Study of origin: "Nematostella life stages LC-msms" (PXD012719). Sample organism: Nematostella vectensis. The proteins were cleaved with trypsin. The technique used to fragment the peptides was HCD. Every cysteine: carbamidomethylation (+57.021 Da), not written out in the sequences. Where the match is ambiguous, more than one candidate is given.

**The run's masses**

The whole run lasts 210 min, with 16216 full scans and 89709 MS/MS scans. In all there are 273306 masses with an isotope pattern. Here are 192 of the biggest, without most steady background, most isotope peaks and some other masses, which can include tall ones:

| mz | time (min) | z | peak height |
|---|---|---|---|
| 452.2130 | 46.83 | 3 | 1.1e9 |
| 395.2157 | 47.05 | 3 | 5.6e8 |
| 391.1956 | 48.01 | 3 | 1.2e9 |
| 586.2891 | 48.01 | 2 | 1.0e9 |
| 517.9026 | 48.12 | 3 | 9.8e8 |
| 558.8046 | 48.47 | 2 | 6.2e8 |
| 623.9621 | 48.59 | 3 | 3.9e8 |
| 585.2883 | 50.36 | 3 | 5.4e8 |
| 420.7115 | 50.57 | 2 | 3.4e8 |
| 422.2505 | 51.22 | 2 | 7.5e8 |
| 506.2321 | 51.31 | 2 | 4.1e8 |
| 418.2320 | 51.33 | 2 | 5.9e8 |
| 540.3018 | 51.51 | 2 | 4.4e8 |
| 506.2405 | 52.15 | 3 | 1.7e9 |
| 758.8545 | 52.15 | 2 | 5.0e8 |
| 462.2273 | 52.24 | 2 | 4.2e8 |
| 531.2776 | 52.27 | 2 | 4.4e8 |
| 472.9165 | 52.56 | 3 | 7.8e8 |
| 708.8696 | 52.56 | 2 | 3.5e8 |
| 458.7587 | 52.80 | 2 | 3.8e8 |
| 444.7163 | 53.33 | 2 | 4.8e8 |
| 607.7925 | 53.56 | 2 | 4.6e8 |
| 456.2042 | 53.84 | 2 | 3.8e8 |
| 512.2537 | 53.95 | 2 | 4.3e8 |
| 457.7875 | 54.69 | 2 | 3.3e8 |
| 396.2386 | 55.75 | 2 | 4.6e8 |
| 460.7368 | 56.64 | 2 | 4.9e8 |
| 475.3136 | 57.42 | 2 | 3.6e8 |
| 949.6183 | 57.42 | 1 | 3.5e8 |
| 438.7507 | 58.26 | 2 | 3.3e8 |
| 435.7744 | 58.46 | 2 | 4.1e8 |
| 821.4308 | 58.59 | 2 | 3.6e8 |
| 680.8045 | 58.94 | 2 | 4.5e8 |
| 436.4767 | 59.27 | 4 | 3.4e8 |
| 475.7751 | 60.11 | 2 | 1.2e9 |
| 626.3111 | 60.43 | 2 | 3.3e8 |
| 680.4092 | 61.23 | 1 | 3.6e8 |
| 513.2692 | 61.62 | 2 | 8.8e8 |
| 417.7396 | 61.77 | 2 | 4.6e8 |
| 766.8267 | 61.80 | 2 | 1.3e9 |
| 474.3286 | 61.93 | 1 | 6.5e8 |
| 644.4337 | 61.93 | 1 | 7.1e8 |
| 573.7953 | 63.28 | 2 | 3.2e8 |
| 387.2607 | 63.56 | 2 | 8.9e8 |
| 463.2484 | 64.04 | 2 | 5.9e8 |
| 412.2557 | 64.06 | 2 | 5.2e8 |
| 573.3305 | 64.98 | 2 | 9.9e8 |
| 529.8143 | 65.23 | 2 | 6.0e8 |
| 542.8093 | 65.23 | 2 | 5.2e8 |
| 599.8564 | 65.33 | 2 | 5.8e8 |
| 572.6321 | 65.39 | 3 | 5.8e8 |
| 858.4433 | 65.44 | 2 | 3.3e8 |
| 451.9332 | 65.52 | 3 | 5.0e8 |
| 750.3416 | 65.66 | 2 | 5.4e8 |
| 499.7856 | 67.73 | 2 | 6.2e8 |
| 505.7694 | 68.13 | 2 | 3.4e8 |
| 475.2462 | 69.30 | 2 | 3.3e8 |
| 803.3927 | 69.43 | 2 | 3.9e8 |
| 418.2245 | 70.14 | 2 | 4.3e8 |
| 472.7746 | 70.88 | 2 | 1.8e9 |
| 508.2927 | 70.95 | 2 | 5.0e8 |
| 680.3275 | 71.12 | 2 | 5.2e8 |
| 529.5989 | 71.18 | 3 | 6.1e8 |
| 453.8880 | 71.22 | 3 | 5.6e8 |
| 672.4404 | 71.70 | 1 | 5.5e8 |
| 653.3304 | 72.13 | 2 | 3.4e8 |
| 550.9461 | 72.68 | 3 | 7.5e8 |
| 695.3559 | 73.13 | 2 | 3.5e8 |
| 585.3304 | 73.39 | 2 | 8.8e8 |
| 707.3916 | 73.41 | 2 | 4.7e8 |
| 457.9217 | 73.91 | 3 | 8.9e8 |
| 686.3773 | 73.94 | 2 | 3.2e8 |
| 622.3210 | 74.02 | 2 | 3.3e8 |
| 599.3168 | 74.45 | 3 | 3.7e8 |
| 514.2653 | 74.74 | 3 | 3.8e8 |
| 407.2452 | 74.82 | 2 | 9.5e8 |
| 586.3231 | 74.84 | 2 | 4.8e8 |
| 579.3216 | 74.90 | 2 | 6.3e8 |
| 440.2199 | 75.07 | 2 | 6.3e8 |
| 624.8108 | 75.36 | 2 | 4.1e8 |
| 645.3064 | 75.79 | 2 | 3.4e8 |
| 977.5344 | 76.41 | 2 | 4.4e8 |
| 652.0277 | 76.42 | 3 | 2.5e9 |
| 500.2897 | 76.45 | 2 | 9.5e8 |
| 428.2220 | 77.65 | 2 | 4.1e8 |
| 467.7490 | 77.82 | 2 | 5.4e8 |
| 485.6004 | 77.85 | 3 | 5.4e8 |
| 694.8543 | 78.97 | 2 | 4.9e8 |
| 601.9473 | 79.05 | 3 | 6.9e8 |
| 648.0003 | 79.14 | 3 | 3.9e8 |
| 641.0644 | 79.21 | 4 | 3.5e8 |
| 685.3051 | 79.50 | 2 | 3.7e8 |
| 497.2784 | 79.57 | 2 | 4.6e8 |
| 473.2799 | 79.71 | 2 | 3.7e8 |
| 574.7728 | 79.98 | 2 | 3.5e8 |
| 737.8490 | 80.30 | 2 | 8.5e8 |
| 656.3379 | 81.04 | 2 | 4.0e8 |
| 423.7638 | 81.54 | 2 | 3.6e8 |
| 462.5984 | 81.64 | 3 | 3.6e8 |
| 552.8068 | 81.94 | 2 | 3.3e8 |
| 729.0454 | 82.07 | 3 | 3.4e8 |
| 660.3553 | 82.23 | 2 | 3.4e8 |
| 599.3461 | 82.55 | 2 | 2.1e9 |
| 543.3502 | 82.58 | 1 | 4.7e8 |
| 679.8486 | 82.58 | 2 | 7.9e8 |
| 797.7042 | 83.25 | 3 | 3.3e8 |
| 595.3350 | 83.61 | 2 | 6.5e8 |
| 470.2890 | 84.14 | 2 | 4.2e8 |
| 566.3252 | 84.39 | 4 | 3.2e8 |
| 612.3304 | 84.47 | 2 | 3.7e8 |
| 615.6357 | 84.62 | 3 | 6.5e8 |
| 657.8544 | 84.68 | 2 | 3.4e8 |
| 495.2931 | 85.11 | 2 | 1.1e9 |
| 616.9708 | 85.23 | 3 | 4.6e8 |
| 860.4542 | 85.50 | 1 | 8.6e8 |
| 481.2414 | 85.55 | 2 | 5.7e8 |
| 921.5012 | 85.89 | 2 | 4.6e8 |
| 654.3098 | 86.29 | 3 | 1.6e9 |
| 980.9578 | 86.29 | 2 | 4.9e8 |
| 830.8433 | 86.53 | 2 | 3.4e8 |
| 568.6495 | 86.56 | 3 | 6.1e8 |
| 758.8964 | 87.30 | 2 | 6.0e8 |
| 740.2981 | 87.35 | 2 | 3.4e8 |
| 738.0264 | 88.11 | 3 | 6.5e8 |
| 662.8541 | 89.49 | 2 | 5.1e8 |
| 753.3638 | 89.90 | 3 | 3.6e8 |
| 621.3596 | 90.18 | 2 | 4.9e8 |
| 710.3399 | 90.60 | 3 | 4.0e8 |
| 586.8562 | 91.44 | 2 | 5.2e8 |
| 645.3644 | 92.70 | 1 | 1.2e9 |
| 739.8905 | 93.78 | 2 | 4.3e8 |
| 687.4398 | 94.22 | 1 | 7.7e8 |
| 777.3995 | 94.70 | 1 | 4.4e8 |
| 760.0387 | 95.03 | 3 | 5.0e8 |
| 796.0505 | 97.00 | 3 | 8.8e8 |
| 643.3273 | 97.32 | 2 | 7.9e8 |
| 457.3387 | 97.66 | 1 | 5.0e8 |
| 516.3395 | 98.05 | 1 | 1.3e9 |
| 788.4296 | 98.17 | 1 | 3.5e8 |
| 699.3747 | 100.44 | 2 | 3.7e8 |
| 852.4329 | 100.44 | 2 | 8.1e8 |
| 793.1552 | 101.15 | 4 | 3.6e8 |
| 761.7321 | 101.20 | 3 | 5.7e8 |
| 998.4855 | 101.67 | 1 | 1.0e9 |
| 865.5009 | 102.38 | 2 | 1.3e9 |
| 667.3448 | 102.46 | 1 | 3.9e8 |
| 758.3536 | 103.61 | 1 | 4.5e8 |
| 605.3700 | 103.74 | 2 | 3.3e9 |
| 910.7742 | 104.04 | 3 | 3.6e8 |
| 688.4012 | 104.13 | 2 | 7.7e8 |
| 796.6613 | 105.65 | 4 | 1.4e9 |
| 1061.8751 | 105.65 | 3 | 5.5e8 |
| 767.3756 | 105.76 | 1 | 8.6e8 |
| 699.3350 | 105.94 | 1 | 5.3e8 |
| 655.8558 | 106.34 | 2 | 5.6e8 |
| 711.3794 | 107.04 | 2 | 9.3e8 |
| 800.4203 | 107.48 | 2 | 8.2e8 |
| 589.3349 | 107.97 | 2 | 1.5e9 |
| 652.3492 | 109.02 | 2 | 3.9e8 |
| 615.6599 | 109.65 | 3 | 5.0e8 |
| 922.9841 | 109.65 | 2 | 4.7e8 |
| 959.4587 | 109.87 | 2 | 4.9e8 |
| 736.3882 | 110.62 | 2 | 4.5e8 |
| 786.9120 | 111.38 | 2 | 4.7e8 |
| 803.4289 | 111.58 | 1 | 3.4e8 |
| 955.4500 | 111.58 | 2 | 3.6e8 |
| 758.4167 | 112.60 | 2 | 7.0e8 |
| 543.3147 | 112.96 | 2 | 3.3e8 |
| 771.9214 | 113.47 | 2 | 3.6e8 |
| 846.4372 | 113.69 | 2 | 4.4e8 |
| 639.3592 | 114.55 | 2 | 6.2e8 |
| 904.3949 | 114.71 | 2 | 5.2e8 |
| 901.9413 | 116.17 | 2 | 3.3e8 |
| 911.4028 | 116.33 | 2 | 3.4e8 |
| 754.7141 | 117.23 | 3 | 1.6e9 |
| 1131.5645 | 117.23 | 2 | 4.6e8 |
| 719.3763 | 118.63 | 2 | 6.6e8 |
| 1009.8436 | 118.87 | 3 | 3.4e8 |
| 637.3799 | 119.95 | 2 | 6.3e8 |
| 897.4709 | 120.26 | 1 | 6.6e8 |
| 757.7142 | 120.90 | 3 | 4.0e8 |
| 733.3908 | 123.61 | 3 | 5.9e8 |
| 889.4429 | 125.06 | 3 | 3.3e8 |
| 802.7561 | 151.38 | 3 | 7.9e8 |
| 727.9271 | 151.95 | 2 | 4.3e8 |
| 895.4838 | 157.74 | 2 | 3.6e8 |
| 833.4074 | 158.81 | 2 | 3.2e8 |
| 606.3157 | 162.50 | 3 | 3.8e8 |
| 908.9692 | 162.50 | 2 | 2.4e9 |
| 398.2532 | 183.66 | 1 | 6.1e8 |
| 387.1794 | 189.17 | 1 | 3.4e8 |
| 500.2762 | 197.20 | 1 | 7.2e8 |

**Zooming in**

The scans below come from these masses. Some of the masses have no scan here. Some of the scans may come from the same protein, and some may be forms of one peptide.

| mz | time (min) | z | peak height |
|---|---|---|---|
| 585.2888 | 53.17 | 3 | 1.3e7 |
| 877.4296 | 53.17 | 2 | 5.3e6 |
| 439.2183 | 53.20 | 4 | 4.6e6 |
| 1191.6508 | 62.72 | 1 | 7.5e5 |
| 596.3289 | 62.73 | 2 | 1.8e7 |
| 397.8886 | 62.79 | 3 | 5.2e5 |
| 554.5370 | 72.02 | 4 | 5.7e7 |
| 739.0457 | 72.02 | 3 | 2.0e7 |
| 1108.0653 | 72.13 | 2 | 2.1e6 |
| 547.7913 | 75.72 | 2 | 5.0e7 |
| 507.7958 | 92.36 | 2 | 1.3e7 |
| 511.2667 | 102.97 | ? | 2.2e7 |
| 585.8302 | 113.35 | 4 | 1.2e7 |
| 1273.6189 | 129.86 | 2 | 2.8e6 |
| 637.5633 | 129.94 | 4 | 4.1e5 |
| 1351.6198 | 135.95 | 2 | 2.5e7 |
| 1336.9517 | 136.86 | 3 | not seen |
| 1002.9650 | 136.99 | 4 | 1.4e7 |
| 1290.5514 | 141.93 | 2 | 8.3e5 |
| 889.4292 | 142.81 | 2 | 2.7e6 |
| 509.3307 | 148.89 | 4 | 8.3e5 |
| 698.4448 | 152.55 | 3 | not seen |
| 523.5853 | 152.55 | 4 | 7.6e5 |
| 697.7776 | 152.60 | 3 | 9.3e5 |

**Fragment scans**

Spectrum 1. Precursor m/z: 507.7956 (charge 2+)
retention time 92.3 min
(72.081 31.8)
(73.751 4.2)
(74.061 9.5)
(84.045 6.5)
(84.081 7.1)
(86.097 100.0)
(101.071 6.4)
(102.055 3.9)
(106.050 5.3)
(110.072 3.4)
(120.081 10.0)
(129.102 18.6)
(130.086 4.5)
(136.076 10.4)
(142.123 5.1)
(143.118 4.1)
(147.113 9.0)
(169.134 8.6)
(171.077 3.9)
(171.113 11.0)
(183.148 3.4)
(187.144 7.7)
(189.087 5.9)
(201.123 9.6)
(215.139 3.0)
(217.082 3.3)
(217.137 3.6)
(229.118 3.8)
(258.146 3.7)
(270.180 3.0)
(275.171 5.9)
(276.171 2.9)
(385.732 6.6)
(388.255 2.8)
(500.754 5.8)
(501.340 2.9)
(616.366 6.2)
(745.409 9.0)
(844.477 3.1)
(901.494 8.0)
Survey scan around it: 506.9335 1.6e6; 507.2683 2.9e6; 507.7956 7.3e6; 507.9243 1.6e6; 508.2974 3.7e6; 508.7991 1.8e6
Marked peaks: 147.11 y1, 275.17 y2, 388.26 y3, 501.34 y4, 616.37 y5, 745.41 y6, 844.48 y7, 901.49 y8, 171.11 b2, 270.18 b3, 129.10 y1-H2O, 130.09 y1-NH3, 258.15 y2-NH3, 143.12 a2, 201.12 int(VE-CO), 229.12 int(VE), 72.08 V immonium, 84.05 E-H2O immonium, 84.08 K-NH3 immonium, 86.10 L/I immonium, 101.07 Q immonium, 102.06 E immonium
Rank 1: LGVEDLLQK [99%]

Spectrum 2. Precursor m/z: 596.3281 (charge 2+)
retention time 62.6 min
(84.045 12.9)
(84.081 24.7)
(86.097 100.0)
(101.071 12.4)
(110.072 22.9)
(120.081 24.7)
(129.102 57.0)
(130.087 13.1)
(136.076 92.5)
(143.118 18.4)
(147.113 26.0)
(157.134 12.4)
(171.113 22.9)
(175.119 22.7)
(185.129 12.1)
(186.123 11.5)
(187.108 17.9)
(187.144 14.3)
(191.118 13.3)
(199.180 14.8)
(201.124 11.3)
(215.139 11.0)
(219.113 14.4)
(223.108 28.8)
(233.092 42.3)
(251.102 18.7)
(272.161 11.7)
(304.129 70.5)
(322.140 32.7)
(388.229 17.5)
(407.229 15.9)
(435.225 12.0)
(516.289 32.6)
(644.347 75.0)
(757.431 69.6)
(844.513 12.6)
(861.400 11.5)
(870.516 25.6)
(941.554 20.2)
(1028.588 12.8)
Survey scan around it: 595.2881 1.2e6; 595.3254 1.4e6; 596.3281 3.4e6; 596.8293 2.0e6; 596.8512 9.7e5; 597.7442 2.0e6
Marked peaks: 175.12 y1, 388.23 y4, 516.29 y5, 644.35 y6, 757.43 y7, 870.52 y8, 941.55 y9, 1028.59 y10, 251.10 b2, 322.14 b3, 435.23 b4, 233.09 b2-H2O, 304.13 b3-H2O, 223.11 a2, 407.23 a4, 157.13 int(AL-CO), 185.13 int(AL), 272.16 int(SAL), 84.05 Q-NH3 immonium, 86.10 L/I immonium, 101.07 Q immonium, 136.08 Y immonium
Rank 1: YSALLQQAAAR [99%]

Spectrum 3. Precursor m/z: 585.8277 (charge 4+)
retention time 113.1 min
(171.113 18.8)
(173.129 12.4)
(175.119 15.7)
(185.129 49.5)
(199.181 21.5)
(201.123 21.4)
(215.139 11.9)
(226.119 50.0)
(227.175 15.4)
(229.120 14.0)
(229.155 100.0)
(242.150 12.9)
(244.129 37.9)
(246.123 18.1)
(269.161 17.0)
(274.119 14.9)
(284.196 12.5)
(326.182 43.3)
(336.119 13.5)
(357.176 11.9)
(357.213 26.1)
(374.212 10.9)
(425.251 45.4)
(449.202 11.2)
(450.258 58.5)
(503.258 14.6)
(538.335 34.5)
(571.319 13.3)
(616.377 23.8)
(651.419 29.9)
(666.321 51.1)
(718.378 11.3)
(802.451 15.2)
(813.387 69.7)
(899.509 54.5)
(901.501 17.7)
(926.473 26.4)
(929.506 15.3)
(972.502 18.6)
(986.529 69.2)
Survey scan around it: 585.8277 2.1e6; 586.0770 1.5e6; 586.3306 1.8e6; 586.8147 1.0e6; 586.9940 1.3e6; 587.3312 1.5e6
Against scan 1, the neutral mass is about 1325.71 Da heavier. Recurring here: that scan's b2, y5 and y8.
Marked peaks: 616.38 y5, 901.50 y8, 972.50 y17++, 171.11 b2, 284.20 b3
Rank 1: IGLLSEDYGKHLLGVEDLLQK [90%]

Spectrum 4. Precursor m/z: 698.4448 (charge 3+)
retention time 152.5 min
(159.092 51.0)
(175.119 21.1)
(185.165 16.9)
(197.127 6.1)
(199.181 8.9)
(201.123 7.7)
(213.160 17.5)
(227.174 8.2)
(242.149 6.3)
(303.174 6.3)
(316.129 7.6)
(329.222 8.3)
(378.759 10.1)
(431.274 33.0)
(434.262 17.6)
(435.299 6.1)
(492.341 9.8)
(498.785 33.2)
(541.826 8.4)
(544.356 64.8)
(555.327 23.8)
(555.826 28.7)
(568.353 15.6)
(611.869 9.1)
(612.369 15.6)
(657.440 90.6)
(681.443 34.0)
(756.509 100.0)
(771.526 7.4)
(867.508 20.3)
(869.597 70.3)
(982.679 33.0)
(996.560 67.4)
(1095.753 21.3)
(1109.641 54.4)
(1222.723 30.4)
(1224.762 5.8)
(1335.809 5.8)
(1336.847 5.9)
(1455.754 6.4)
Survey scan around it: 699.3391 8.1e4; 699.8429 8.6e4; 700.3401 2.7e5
Marked peaks: 175.12 y1, 303.17 y2, 431.27 y3, 544.36 y4, 657.44 y5, 329.22 y5++, 756.51 y6, 378.76 y6++, 869.60 y7, 435.30 y7++, 982.68 y8, 1095.75 y9, 568.35 b5, 681.44 b6, 867.51 b7, 434.26 b7++, 996.56 b8, 498.79 b8++, 1109.64 b9, 555.33 b9++, 1222.72 b10, 611.87 b10++, 1335.81 b11, 185.17 int(LV-CO), 199.18 int(II-CO), 213.16 int(LV), 227.17 int(II), 242.15 int(IQ), 316.13 int(WE), 159.09 W immonium, 555.83 b9++ isotope, 612.37 b10++ isotope
Rank 1: GRIIQLWELLLVLIKQR as its M+2 isotope [99%]

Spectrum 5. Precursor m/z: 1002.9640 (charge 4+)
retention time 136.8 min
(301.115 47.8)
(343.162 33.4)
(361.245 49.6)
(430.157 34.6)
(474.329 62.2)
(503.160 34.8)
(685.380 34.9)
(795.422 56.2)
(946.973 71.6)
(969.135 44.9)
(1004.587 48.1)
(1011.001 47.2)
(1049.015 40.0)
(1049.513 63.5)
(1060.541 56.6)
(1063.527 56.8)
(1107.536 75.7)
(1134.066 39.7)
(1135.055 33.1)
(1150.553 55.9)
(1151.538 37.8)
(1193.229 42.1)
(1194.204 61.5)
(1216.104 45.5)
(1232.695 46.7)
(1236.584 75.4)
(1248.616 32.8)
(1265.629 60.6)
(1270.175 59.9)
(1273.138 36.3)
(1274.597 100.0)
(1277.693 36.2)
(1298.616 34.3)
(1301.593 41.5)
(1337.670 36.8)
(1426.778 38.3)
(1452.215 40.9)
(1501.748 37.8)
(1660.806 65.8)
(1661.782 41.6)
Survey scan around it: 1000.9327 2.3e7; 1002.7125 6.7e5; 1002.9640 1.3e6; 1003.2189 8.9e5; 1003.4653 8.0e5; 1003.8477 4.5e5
Marked peaks: 361.25 y3, 474.33 y4, 1004.59 y9, 1232.70 y11, 685.38 y12++, 1426.78 y13, 795.42 y14++, 946.97 y17++, 1011.00 y18++, 1060.54 y19++, 1134.07 y20++, 1452.22 y25++, 1501.75 y26++, 1063.53 y27+++, 1193.23 y30+++, 1274.60 y32+++, 301.12 b3, 430.16 b4, 343.16 int(DLN), 503.16 int(DEEE)
Rank 1: NADEEEMWVTEKDYFVQSTDYGHDLNTAMILLTK as its M+2 isotope [99%]

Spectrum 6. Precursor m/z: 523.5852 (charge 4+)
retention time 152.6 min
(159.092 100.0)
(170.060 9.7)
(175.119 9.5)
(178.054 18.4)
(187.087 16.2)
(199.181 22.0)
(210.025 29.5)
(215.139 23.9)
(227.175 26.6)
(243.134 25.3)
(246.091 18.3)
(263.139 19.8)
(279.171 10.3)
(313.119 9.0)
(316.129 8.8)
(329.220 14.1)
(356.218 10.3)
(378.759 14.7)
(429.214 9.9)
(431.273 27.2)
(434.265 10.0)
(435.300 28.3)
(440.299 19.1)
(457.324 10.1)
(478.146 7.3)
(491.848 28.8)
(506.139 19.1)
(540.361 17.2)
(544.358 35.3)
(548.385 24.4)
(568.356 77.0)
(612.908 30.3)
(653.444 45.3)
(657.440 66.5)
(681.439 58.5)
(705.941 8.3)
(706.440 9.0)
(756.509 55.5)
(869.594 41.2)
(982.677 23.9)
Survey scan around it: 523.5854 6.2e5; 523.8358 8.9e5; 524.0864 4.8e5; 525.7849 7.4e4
Marked peaks: 175.12 y1, 431.27 y3, 544.36 y4, 657.44 y5, 329.22 y5++, 756.51 y6, 378.76 y6++, 869.59 y7, 435.30 y7++, 982.68 y8, 491.85 y8++, 548.39 y9++, 612.91 y10++, 705.94 y11++, 440.30 b4, 568.36 b5, 681.44 b6, 434.27 b7++, 540.36 a5, 653.44 a6, 199.18 int(II-CO), 215.14 int(EL-CO), 227.18 int(II), 243.13 int(EL), 316.13 int(WE), 356.22 int(ELL), 429.21 int(LWE), 159.09 W immonium, 706.44 y11++ isotope
Rank 1: GRIIQLWELLLVLIKQR [99%]

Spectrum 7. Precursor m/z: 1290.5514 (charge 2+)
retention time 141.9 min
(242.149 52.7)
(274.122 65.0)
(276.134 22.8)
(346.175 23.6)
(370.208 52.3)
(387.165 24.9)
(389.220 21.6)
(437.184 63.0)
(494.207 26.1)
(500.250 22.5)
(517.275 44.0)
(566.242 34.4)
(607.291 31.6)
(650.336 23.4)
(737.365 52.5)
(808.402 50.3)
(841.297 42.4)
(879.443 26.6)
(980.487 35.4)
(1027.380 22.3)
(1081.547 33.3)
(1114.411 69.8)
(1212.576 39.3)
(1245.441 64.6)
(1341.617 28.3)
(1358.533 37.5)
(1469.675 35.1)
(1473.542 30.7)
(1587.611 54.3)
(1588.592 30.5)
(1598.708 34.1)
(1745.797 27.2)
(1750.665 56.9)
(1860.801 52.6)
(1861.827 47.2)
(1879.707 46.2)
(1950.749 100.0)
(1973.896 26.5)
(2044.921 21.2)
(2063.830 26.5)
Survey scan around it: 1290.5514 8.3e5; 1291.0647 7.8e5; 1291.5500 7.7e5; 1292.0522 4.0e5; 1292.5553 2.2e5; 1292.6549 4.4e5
Marked peaks: 566.24 y4, 841.30 y6, 1027.38 y7, 1114.41 y8, 1245.44 y9, 1358.53 y10, 1587.61 y12, 1750.67 y13, 1879.71 y14, 1950.75 y15, 2063.83 y16, 242.15 b2, 370.21 b3, 517.28 b4, 500.25 b4-NH3, 276.13 int(QF), 389.22 int(QFI)
Rank 1: LQQFIAEYNDIMSWCDMMER [99%]

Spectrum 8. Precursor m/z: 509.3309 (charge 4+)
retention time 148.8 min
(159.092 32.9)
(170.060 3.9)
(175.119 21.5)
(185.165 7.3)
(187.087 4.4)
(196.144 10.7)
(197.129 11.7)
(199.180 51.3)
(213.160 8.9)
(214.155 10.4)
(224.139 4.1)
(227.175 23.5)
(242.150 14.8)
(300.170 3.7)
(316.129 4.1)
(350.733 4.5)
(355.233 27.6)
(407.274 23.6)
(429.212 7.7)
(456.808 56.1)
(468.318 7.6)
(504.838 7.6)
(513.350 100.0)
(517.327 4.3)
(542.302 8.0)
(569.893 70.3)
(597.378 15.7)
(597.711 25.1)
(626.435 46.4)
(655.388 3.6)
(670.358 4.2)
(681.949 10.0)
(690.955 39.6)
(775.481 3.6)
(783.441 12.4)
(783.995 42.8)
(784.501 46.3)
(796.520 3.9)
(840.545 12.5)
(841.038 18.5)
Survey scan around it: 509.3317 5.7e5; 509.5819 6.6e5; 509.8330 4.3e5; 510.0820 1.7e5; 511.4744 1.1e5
Marked peaks: 175.12 y1, 350.73 y5++, 407.27 y6++, 456.81 y7++, 513.35 y8++, 569.89 y9++, 626.44 y10++, 690.96 y11++, 784.00 y12++, 840.55 y13++, 227.18 b2, 355.23 b3, 468.32 b4, 783.44 b6, 796.52 y6-NH3, 504.84 y8-NH3++, 681.95 y11-H2O++, 775.48 y12-NH3++, 199.18 a2, 185.17 int(LV-CO), 213.16 int(LV), 214.16 int(IQ-CO), 242.15 int(IQ), 300.17 int(LW), 316.13 int(WE), 429.21 int(LWE), 159.09 W immonium, 784.50 y12++ isotope
Rank 1: IIQLWELLLVLIKQRR [99%]

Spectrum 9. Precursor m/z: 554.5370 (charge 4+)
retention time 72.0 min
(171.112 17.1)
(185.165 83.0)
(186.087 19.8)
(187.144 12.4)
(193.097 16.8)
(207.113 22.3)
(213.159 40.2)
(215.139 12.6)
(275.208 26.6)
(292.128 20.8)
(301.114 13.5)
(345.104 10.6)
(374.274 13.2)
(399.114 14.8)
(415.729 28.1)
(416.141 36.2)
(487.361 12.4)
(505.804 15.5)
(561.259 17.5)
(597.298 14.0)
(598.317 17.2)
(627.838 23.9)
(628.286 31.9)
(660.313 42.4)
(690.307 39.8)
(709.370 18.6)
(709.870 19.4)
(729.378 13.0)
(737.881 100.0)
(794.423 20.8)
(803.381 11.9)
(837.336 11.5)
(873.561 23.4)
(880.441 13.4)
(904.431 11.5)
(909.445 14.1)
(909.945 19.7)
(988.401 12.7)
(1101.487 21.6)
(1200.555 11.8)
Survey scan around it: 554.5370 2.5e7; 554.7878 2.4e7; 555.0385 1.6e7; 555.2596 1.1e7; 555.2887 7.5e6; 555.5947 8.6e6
Marked peaks: 275.21 y2, 374.27 y3, 487.36 y4, 505.80 y9++, 627.84 y11++, 709.37 y12++, 737.88 y13++, 794.42 y14++, 909.45 y16++, 213.16 b2, 185.17 a2, 171.11 int(VA), 186.09 int(AN), 301.11 int(AND), 345.10 int(NDD), 416.14 int(ANDD), 709.87 y12++ isotope, 909.95 y16++ isotope
Rank 1: IVANDDLGYDEHSAEVLVKK [99%]

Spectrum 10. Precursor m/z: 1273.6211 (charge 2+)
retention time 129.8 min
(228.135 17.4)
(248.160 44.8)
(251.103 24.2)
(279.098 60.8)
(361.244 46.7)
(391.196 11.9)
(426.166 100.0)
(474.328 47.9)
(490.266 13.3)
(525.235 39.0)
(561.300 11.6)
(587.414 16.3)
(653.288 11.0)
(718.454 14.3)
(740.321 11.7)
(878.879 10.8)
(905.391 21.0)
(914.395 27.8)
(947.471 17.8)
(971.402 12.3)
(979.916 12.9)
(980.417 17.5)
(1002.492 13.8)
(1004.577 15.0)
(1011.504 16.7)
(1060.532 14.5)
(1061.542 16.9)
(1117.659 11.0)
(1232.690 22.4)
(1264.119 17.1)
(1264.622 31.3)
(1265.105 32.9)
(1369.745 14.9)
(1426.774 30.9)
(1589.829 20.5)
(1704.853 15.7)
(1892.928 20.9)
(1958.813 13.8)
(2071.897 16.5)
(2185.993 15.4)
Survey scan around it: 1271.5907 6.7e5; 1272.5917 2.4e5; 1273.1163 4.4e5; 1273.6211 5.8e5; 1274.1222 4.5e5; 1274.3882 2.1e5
Marked peaks: 248.16 y2, 361.24 y3, 474.33 y4, 587.41 y5, 718.45 y6, 1004.58 y9, 1117.66 y10, 1232.69 y11, 1369.75 y12, 1426.77 y13, 1589.83 y14, 1704.85 y15, 1892.93 y17, 1060.53 y19++, 279.10 b2, 426.17 b3, 525.24 b4, 653.29 b5, 740.32 b6, 878.88 b15++, 914.40 b16++, 1958.81 b17, 979.92 b17++, 2071.90 b18, 1002.49 y18-NH3++, 905.39 b16-H2O++, 971.40 b17-NH3++, 251.10 a2, 1264.12 p-H2O++, 228.14 int(VQ), 980.42 b17++ isotope, 1264.62 p-H2O++ isotope
Rank 1: DYFVQSTDYGHDLNTAMILLTK as its M+1 isotope [99%]

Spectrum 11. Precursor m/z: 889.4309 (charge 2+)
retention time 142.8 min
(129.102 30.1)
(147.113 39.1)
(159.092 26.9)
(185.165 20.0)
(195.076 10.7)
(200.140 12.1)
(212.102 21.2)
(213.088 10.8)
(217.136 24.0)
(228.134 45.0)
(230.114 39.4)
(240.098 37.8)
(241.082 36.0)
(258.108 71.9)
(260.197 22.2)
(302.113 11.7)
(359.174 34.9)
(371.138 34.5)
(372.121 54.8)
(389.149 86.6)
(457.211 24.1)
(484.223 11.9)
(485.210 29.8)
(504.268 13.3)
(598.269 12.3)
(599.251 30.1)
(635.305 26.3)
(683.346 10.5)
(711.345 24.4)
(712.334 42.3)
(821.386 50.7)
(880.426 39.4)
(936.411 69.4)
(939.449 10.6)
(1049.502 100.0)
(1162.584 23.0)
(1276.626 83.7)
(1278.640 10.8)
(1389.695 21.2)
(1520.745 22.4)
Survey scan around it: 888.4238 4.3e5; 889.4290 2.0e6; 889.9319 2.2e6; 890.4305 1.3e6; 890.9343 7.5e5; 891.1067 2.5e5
Marked peaks: 147.11 y1, 260.20 y2, 504.27 y4, 635.31 y5, 821.39 y6, 936.41 y7, 1049.50 y8, 1162.58 y9, 1276.63 y10, 1389.70 y11, 1520.75 y12, 258.11 b2, 389.15 b3, 129.10 y1-H2O, 240.10 b2-H2O, 241.08 b2-NH3, 371.14 b3-H2O, 372.12 b3-NH3, 484.22 b4-H2O, 485.21 b4-NH3, 598.27 b5-H2O, 599.25 b5-NH3, 711.35 b6-H2O, 712.33 b6-NH3, 939.45 b8-H2O, 230.11 a2, 880.43 p-H2O++, 200.14 int(IN-CO), 228.13 int(IN), 302.11 int(DW), 359.17 int(MIN), 159.09 W immonium
Rank 1: QEMINIIDWMDEIK [99%]

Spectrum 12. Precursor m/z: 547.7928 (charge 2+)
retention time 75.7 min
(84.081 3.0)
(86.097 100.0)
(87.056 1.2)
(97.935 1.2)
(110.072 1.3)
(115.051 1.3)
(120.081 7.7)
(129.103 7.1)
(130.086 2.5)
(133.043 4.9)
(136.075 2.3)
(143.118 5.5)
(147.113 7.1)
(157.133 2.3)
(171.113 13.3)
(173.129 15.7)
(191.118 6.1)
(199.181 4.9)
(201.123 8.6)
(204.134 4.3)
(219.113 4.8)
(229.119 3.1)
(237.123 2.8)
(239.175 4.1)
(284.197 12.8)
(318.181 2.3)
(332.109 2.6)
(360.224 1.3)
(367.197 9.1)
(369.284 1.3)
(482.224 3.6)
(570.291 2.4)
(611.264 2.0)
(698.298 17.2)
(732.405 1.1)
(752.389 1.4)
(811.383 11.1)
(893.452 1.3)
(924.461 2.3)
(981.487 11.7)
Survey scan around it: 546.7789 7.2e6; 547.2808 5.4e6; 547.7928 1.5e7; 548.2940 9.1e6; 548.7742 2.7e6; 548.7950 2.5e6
Marked peaks: 147.11 y1, 204.13 y2, 367.20 y3, 482.22 y4, 611.26 y5, 698.30 y6, 811.38 y7, 924.46 y8, 981.49 y9, 171.11 b2, 284.20 b3, 129.10 y1-H2O, 130.09 y1-NH3, 143.12 a2, 173.13 int(LS-CO), 201.12 int(LS), 332.11 int(SED), 84.08 K-NH3 immonium, 86.10 L/I immonium, 136.08 Y immonium
Rank 1: IGLLSEDYGK [99%]

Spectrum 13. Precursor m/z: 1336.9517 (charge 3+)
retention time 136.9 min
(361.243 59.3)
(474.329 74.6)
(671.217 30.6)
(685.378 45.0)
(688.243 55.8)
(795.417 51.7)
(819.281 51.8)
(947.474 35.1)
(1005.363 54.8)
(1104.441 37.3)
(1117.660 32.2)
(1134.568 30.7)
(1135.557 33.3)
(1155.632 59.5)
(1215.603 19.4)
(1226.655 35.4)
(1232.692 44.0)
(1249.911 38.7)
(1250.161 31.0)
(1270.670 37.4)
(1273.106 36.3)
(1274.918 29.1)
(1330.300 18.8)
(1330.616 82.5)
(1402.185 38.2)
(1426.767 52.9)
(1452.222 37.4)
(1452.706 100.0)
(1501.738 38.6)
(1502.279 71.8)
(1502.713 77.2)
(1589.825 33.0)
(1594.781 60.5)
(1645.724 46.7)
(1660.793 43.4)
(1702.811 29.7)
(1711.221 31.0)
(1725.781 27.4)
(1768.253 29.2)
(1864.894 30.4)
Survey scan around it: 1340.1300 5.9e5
Marked peaks: 361.24 y3, 474.33 y4, 1117.66 y10, 1232.69 y11, 685.38 y12++, 1426.77 y13, 1589.83 y14, 795.42 y14++, 1215.60 y21++, 1273.11 y22++, 1452.22 y25++, 1501.74 y26++, 1594.78 y27++, 688.24 b6, 819.28 b7, 1005.36 b8, 1104.44 b9, 671.22 b6-NH3, 1330.62 p-NH3+++
Rank 1: NADEEEMWVTEKDYFVQSTDYGHDLNTAMILLTK as its M+2 isotope [90%]

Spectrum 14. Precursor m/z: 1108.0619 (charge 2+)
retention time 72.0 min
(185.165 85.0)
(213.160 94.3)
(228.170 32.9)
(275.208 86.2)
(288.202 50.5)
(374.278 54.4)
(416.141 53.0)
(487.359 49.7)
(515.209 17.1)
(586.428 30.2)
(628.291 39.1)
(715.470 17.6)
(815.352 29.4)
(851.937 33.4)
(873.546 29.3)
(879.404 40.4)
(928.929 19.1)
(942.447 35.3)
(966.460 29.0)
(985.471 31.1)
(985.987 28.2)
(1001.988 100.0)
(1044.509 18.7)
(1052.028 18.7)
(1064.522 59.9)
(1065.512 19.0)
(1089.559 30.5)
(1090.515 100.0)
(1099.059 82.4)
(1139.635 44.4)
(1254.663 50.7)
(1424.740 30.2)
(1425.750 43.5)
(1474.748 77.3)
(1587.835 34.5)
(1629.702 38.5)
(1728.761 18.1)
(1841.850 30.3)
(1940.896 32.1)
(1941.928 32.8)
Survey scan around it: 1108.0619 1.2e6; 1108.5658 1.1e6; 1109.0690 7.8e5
The same neutral mass as scan 9, in a different charge state and at about the same time. Shared peaks include scan 9's b2, y2, y3 and y4.
Marked peaks: 275.21 y2, 374.28 y3, 487.36 y4, 586.43 y5, 715.47 y6, 873.55 y8, 1139.64 y10, 1254.66 y11, 1474.75 y13, 1587.84 y14, 851.94 y15++, 966.46 y17++, 1001.99 y18++, 213.16 b2, 628.29 b6, 1629.70 b15, 815.35 b15++, 1728.76 b16, 1841.85 b17, 1940.90 b18, 185.17 a2, 1099.06 p-H2O++, 228.17 int(VK), 416.14 int(ANDD)
Rank 1: IVANDDLGYDEHSAEVLVKK [99%]

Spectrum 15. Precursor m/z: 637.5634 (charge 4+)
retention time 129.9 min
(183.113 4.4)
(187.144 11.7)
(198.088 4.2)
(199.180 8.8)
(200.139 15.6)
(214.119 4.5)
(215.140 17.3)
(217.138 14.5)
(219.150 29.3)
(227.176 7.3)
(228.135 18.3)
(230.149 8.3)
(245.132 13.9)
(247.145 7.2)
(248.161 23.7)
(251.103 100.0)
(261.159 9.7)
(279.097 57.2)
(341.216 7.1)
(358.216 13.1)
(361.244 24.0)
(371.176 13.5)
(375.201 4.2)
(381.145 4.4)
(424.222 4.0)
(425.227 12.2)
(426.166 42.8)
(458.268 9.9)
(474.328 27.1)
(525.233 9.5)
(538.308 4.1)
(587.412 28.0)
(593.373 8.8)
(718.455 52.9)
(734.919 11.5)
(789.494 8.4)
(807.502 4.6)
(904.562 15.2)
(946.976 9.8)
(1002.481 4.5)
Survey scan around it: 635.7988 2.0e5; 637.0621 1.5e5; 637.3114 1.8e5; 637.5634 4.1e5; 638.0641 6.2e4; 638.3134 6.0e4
Marked peaks: 248.16 y2, 361.24 y3, 474.33 y4, 587.41 y5, 718.46 y6, 789.49 y7, 946.98 y17++, 279.10 b2, 426.17 b3, 525.23 b4, 230.15 y2-H2O, 1002.48 y18-NH3++, 251.10 a2, 187.14 int(LT-CO), 199.18 int(IL-CO), 200.14 int(VQ-CO), 215.14 int(LT), 217.14 int(MI-CO), 219.15 int(FV-CO), 227.18 int(IL), 228.14 int(VQ), 245.13 int(MI), 247.15 int(FV), 358.22 int(MIL), 375.20 int(FVQ)
Rank 1: DYFVQSTDYGHDLNTAMILLTK as its M+2 isotope [90%]

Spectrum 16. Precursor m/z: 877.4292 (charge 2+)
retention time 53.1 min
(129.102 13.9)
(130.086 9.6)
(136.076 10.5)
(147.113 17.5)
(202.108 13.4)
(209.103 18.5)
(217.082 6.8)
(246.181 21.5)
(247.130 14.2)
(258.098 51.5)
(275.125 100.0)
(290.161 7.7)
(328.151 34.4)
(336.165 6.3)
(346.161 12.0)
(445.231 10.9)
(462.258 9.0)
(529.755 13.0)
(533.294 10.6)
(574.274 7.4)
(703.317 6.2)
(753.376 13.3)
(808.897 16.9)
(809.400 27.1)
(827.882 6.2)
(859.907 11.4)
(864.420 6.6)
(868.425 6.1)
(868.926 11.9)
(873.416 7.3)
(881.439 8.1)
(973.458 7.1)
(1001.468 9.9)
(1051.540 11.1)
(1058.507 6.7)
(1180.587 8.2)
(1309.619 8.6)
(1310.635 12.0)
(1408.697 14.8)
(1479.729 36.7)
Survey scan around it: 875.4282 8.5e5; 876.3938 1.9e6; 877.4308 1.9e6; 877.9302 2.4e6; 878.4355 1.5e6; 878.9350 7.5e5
Marked peaks: 147.11 y1, 246.18 y2, 462.26 y4, 533.29 y5, 753.38 y7, 881.44 y8, 1051.54 y10, 1180.59 y11, 1309.62 y12, 1408.70 y13, 1479.73 y14, 808.90 y15++, 275.13 b2, 346.16 b3, 445.23 b4, 574.27 b5, 703.32 b6, 873.42 b8, 1001.47 b9, 1058.51 b10, 529.76 b10++, 129.10 y1-H2O, 130.09 y1-NH3, 864.42 y8-NH3, 328.15 b3-H2O, 247.13 a2, 868.43 p-H2O++, 868.93 p-NH3++, 209.10 int(HA), 217.08 int(SE), 136.08 Y immonium, 809.40 y15++ isotope
Rank 1: HHAVEEGIQGYASEVK [99%]

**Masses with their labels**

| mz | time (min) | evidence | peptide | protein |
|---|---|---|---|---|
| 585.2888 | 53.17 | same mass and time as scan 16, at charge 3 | HHAVEEGIQGYASEVK | Spectrin beta chain (A7S1C0) |
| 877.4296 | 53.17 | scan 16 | HHAVEEGIQGYASEVK | Spectrin beta chain (A7S1C0) |
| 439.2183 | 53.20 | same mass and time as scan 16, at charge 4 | HHAVEEGIQGYASEVK | Spectrin beta chain (A7S1C0) |
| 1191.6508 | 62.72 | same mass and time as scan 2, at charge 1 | YSALLQQAAAR | Spectrin beta chain (A7S1C0) |
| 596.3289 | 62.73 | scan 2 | YSALLQQAAAR | Spectrin beta chain (A7S1C0) |
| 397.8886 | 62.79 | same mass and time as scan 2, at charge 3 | YSALLQQAAAR | Spectrin beta chain (A7S1C0) |
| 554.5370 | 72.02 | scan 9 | IVANDDLGYDEHSAEVLVKK | Spectrin beta chain (A7S1C0) |
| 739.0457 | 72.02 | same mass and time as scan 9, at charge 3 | IVANDDLGYDEHSAEVLVKK | Spectrin beta chain (A7S1C0) |
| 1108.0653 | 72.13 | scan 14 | IVANDDLGYDEHSAEVLVKK | Spectrin beta chain (A7S1C0) |
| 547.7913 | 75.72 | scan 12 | IGLLSEDYGK | Spectrin beta chain (A7S1C0) |
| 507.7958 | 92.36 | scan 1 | LGVEDLLQK | Spectrin beta chain (A7S1C0) |
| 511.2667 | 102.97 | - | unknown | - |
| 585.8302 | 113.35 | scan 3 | IGLLSEDYGKHLLGVEDLLQK | Spectrin beta chain (A7S1C0) |
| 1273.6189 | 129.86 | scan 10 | DYFVQSTDYGHDLNTAMILLTK as its M+1 isotope | Spectrin beta chain (A7S1C0) |
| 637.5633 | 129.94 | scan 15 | DYFVQSTDYGHDLNTAMILLTK as its M+2 isotope | Spectrin beta chain (A7S1C0) |
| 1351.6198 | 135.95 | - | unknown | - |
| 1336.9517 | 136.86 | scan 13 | NADEEEMWVTEKDYFVQSTDYGHDLNTAMILLTK as its M+2 isotope | Spectrin beta chain (A7S1C0) |
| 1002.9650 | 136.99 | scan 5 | NADEEEMWVTEKDYFVQSTDYGHDLNTAMILLTK as its M+2 isotope | Spectrin beta chain (A7S1C0) |
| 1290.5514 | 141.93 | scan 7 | LQQFIAEYNDIMSWCDMMER | Spectrin beta chain (A7S1C0) |
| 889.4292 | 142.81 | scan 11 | QEMINIIDWMDEIK | Spectrin beta chain (A7S1C0) |
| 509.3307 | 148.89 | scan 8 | IIQLWELLLVLIKQRR | Spectrin beta chain (A7S1C0) |
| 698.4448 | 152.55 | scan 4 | GRIIQLWELLLVLIKQR as its M+2 isotope | Spectrin beta chain (A7S1C0) |
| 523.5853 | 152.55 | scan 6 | GRIIQLWELLLVLIKQR | Spectrin beta chain (A7S1C0) |
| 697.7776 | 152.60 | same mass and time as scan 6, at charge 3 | GRIIQLWELLLVLIKQR | Spectrin beta chain (A7S1C0) |

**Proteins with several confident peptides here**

- Scans 1, 2, 3, 4, 5, 6, 7, 8, 9, 10, 11, 12, 13, 14, 15 and 16: 12 peptides of Spectrin beta chain (NEMVEDRAFT_v1g165235, A7S1C0). These scans cover residues 473-490, 504-538, 619-652, 719-774 and 804-814 of its 2297 residues.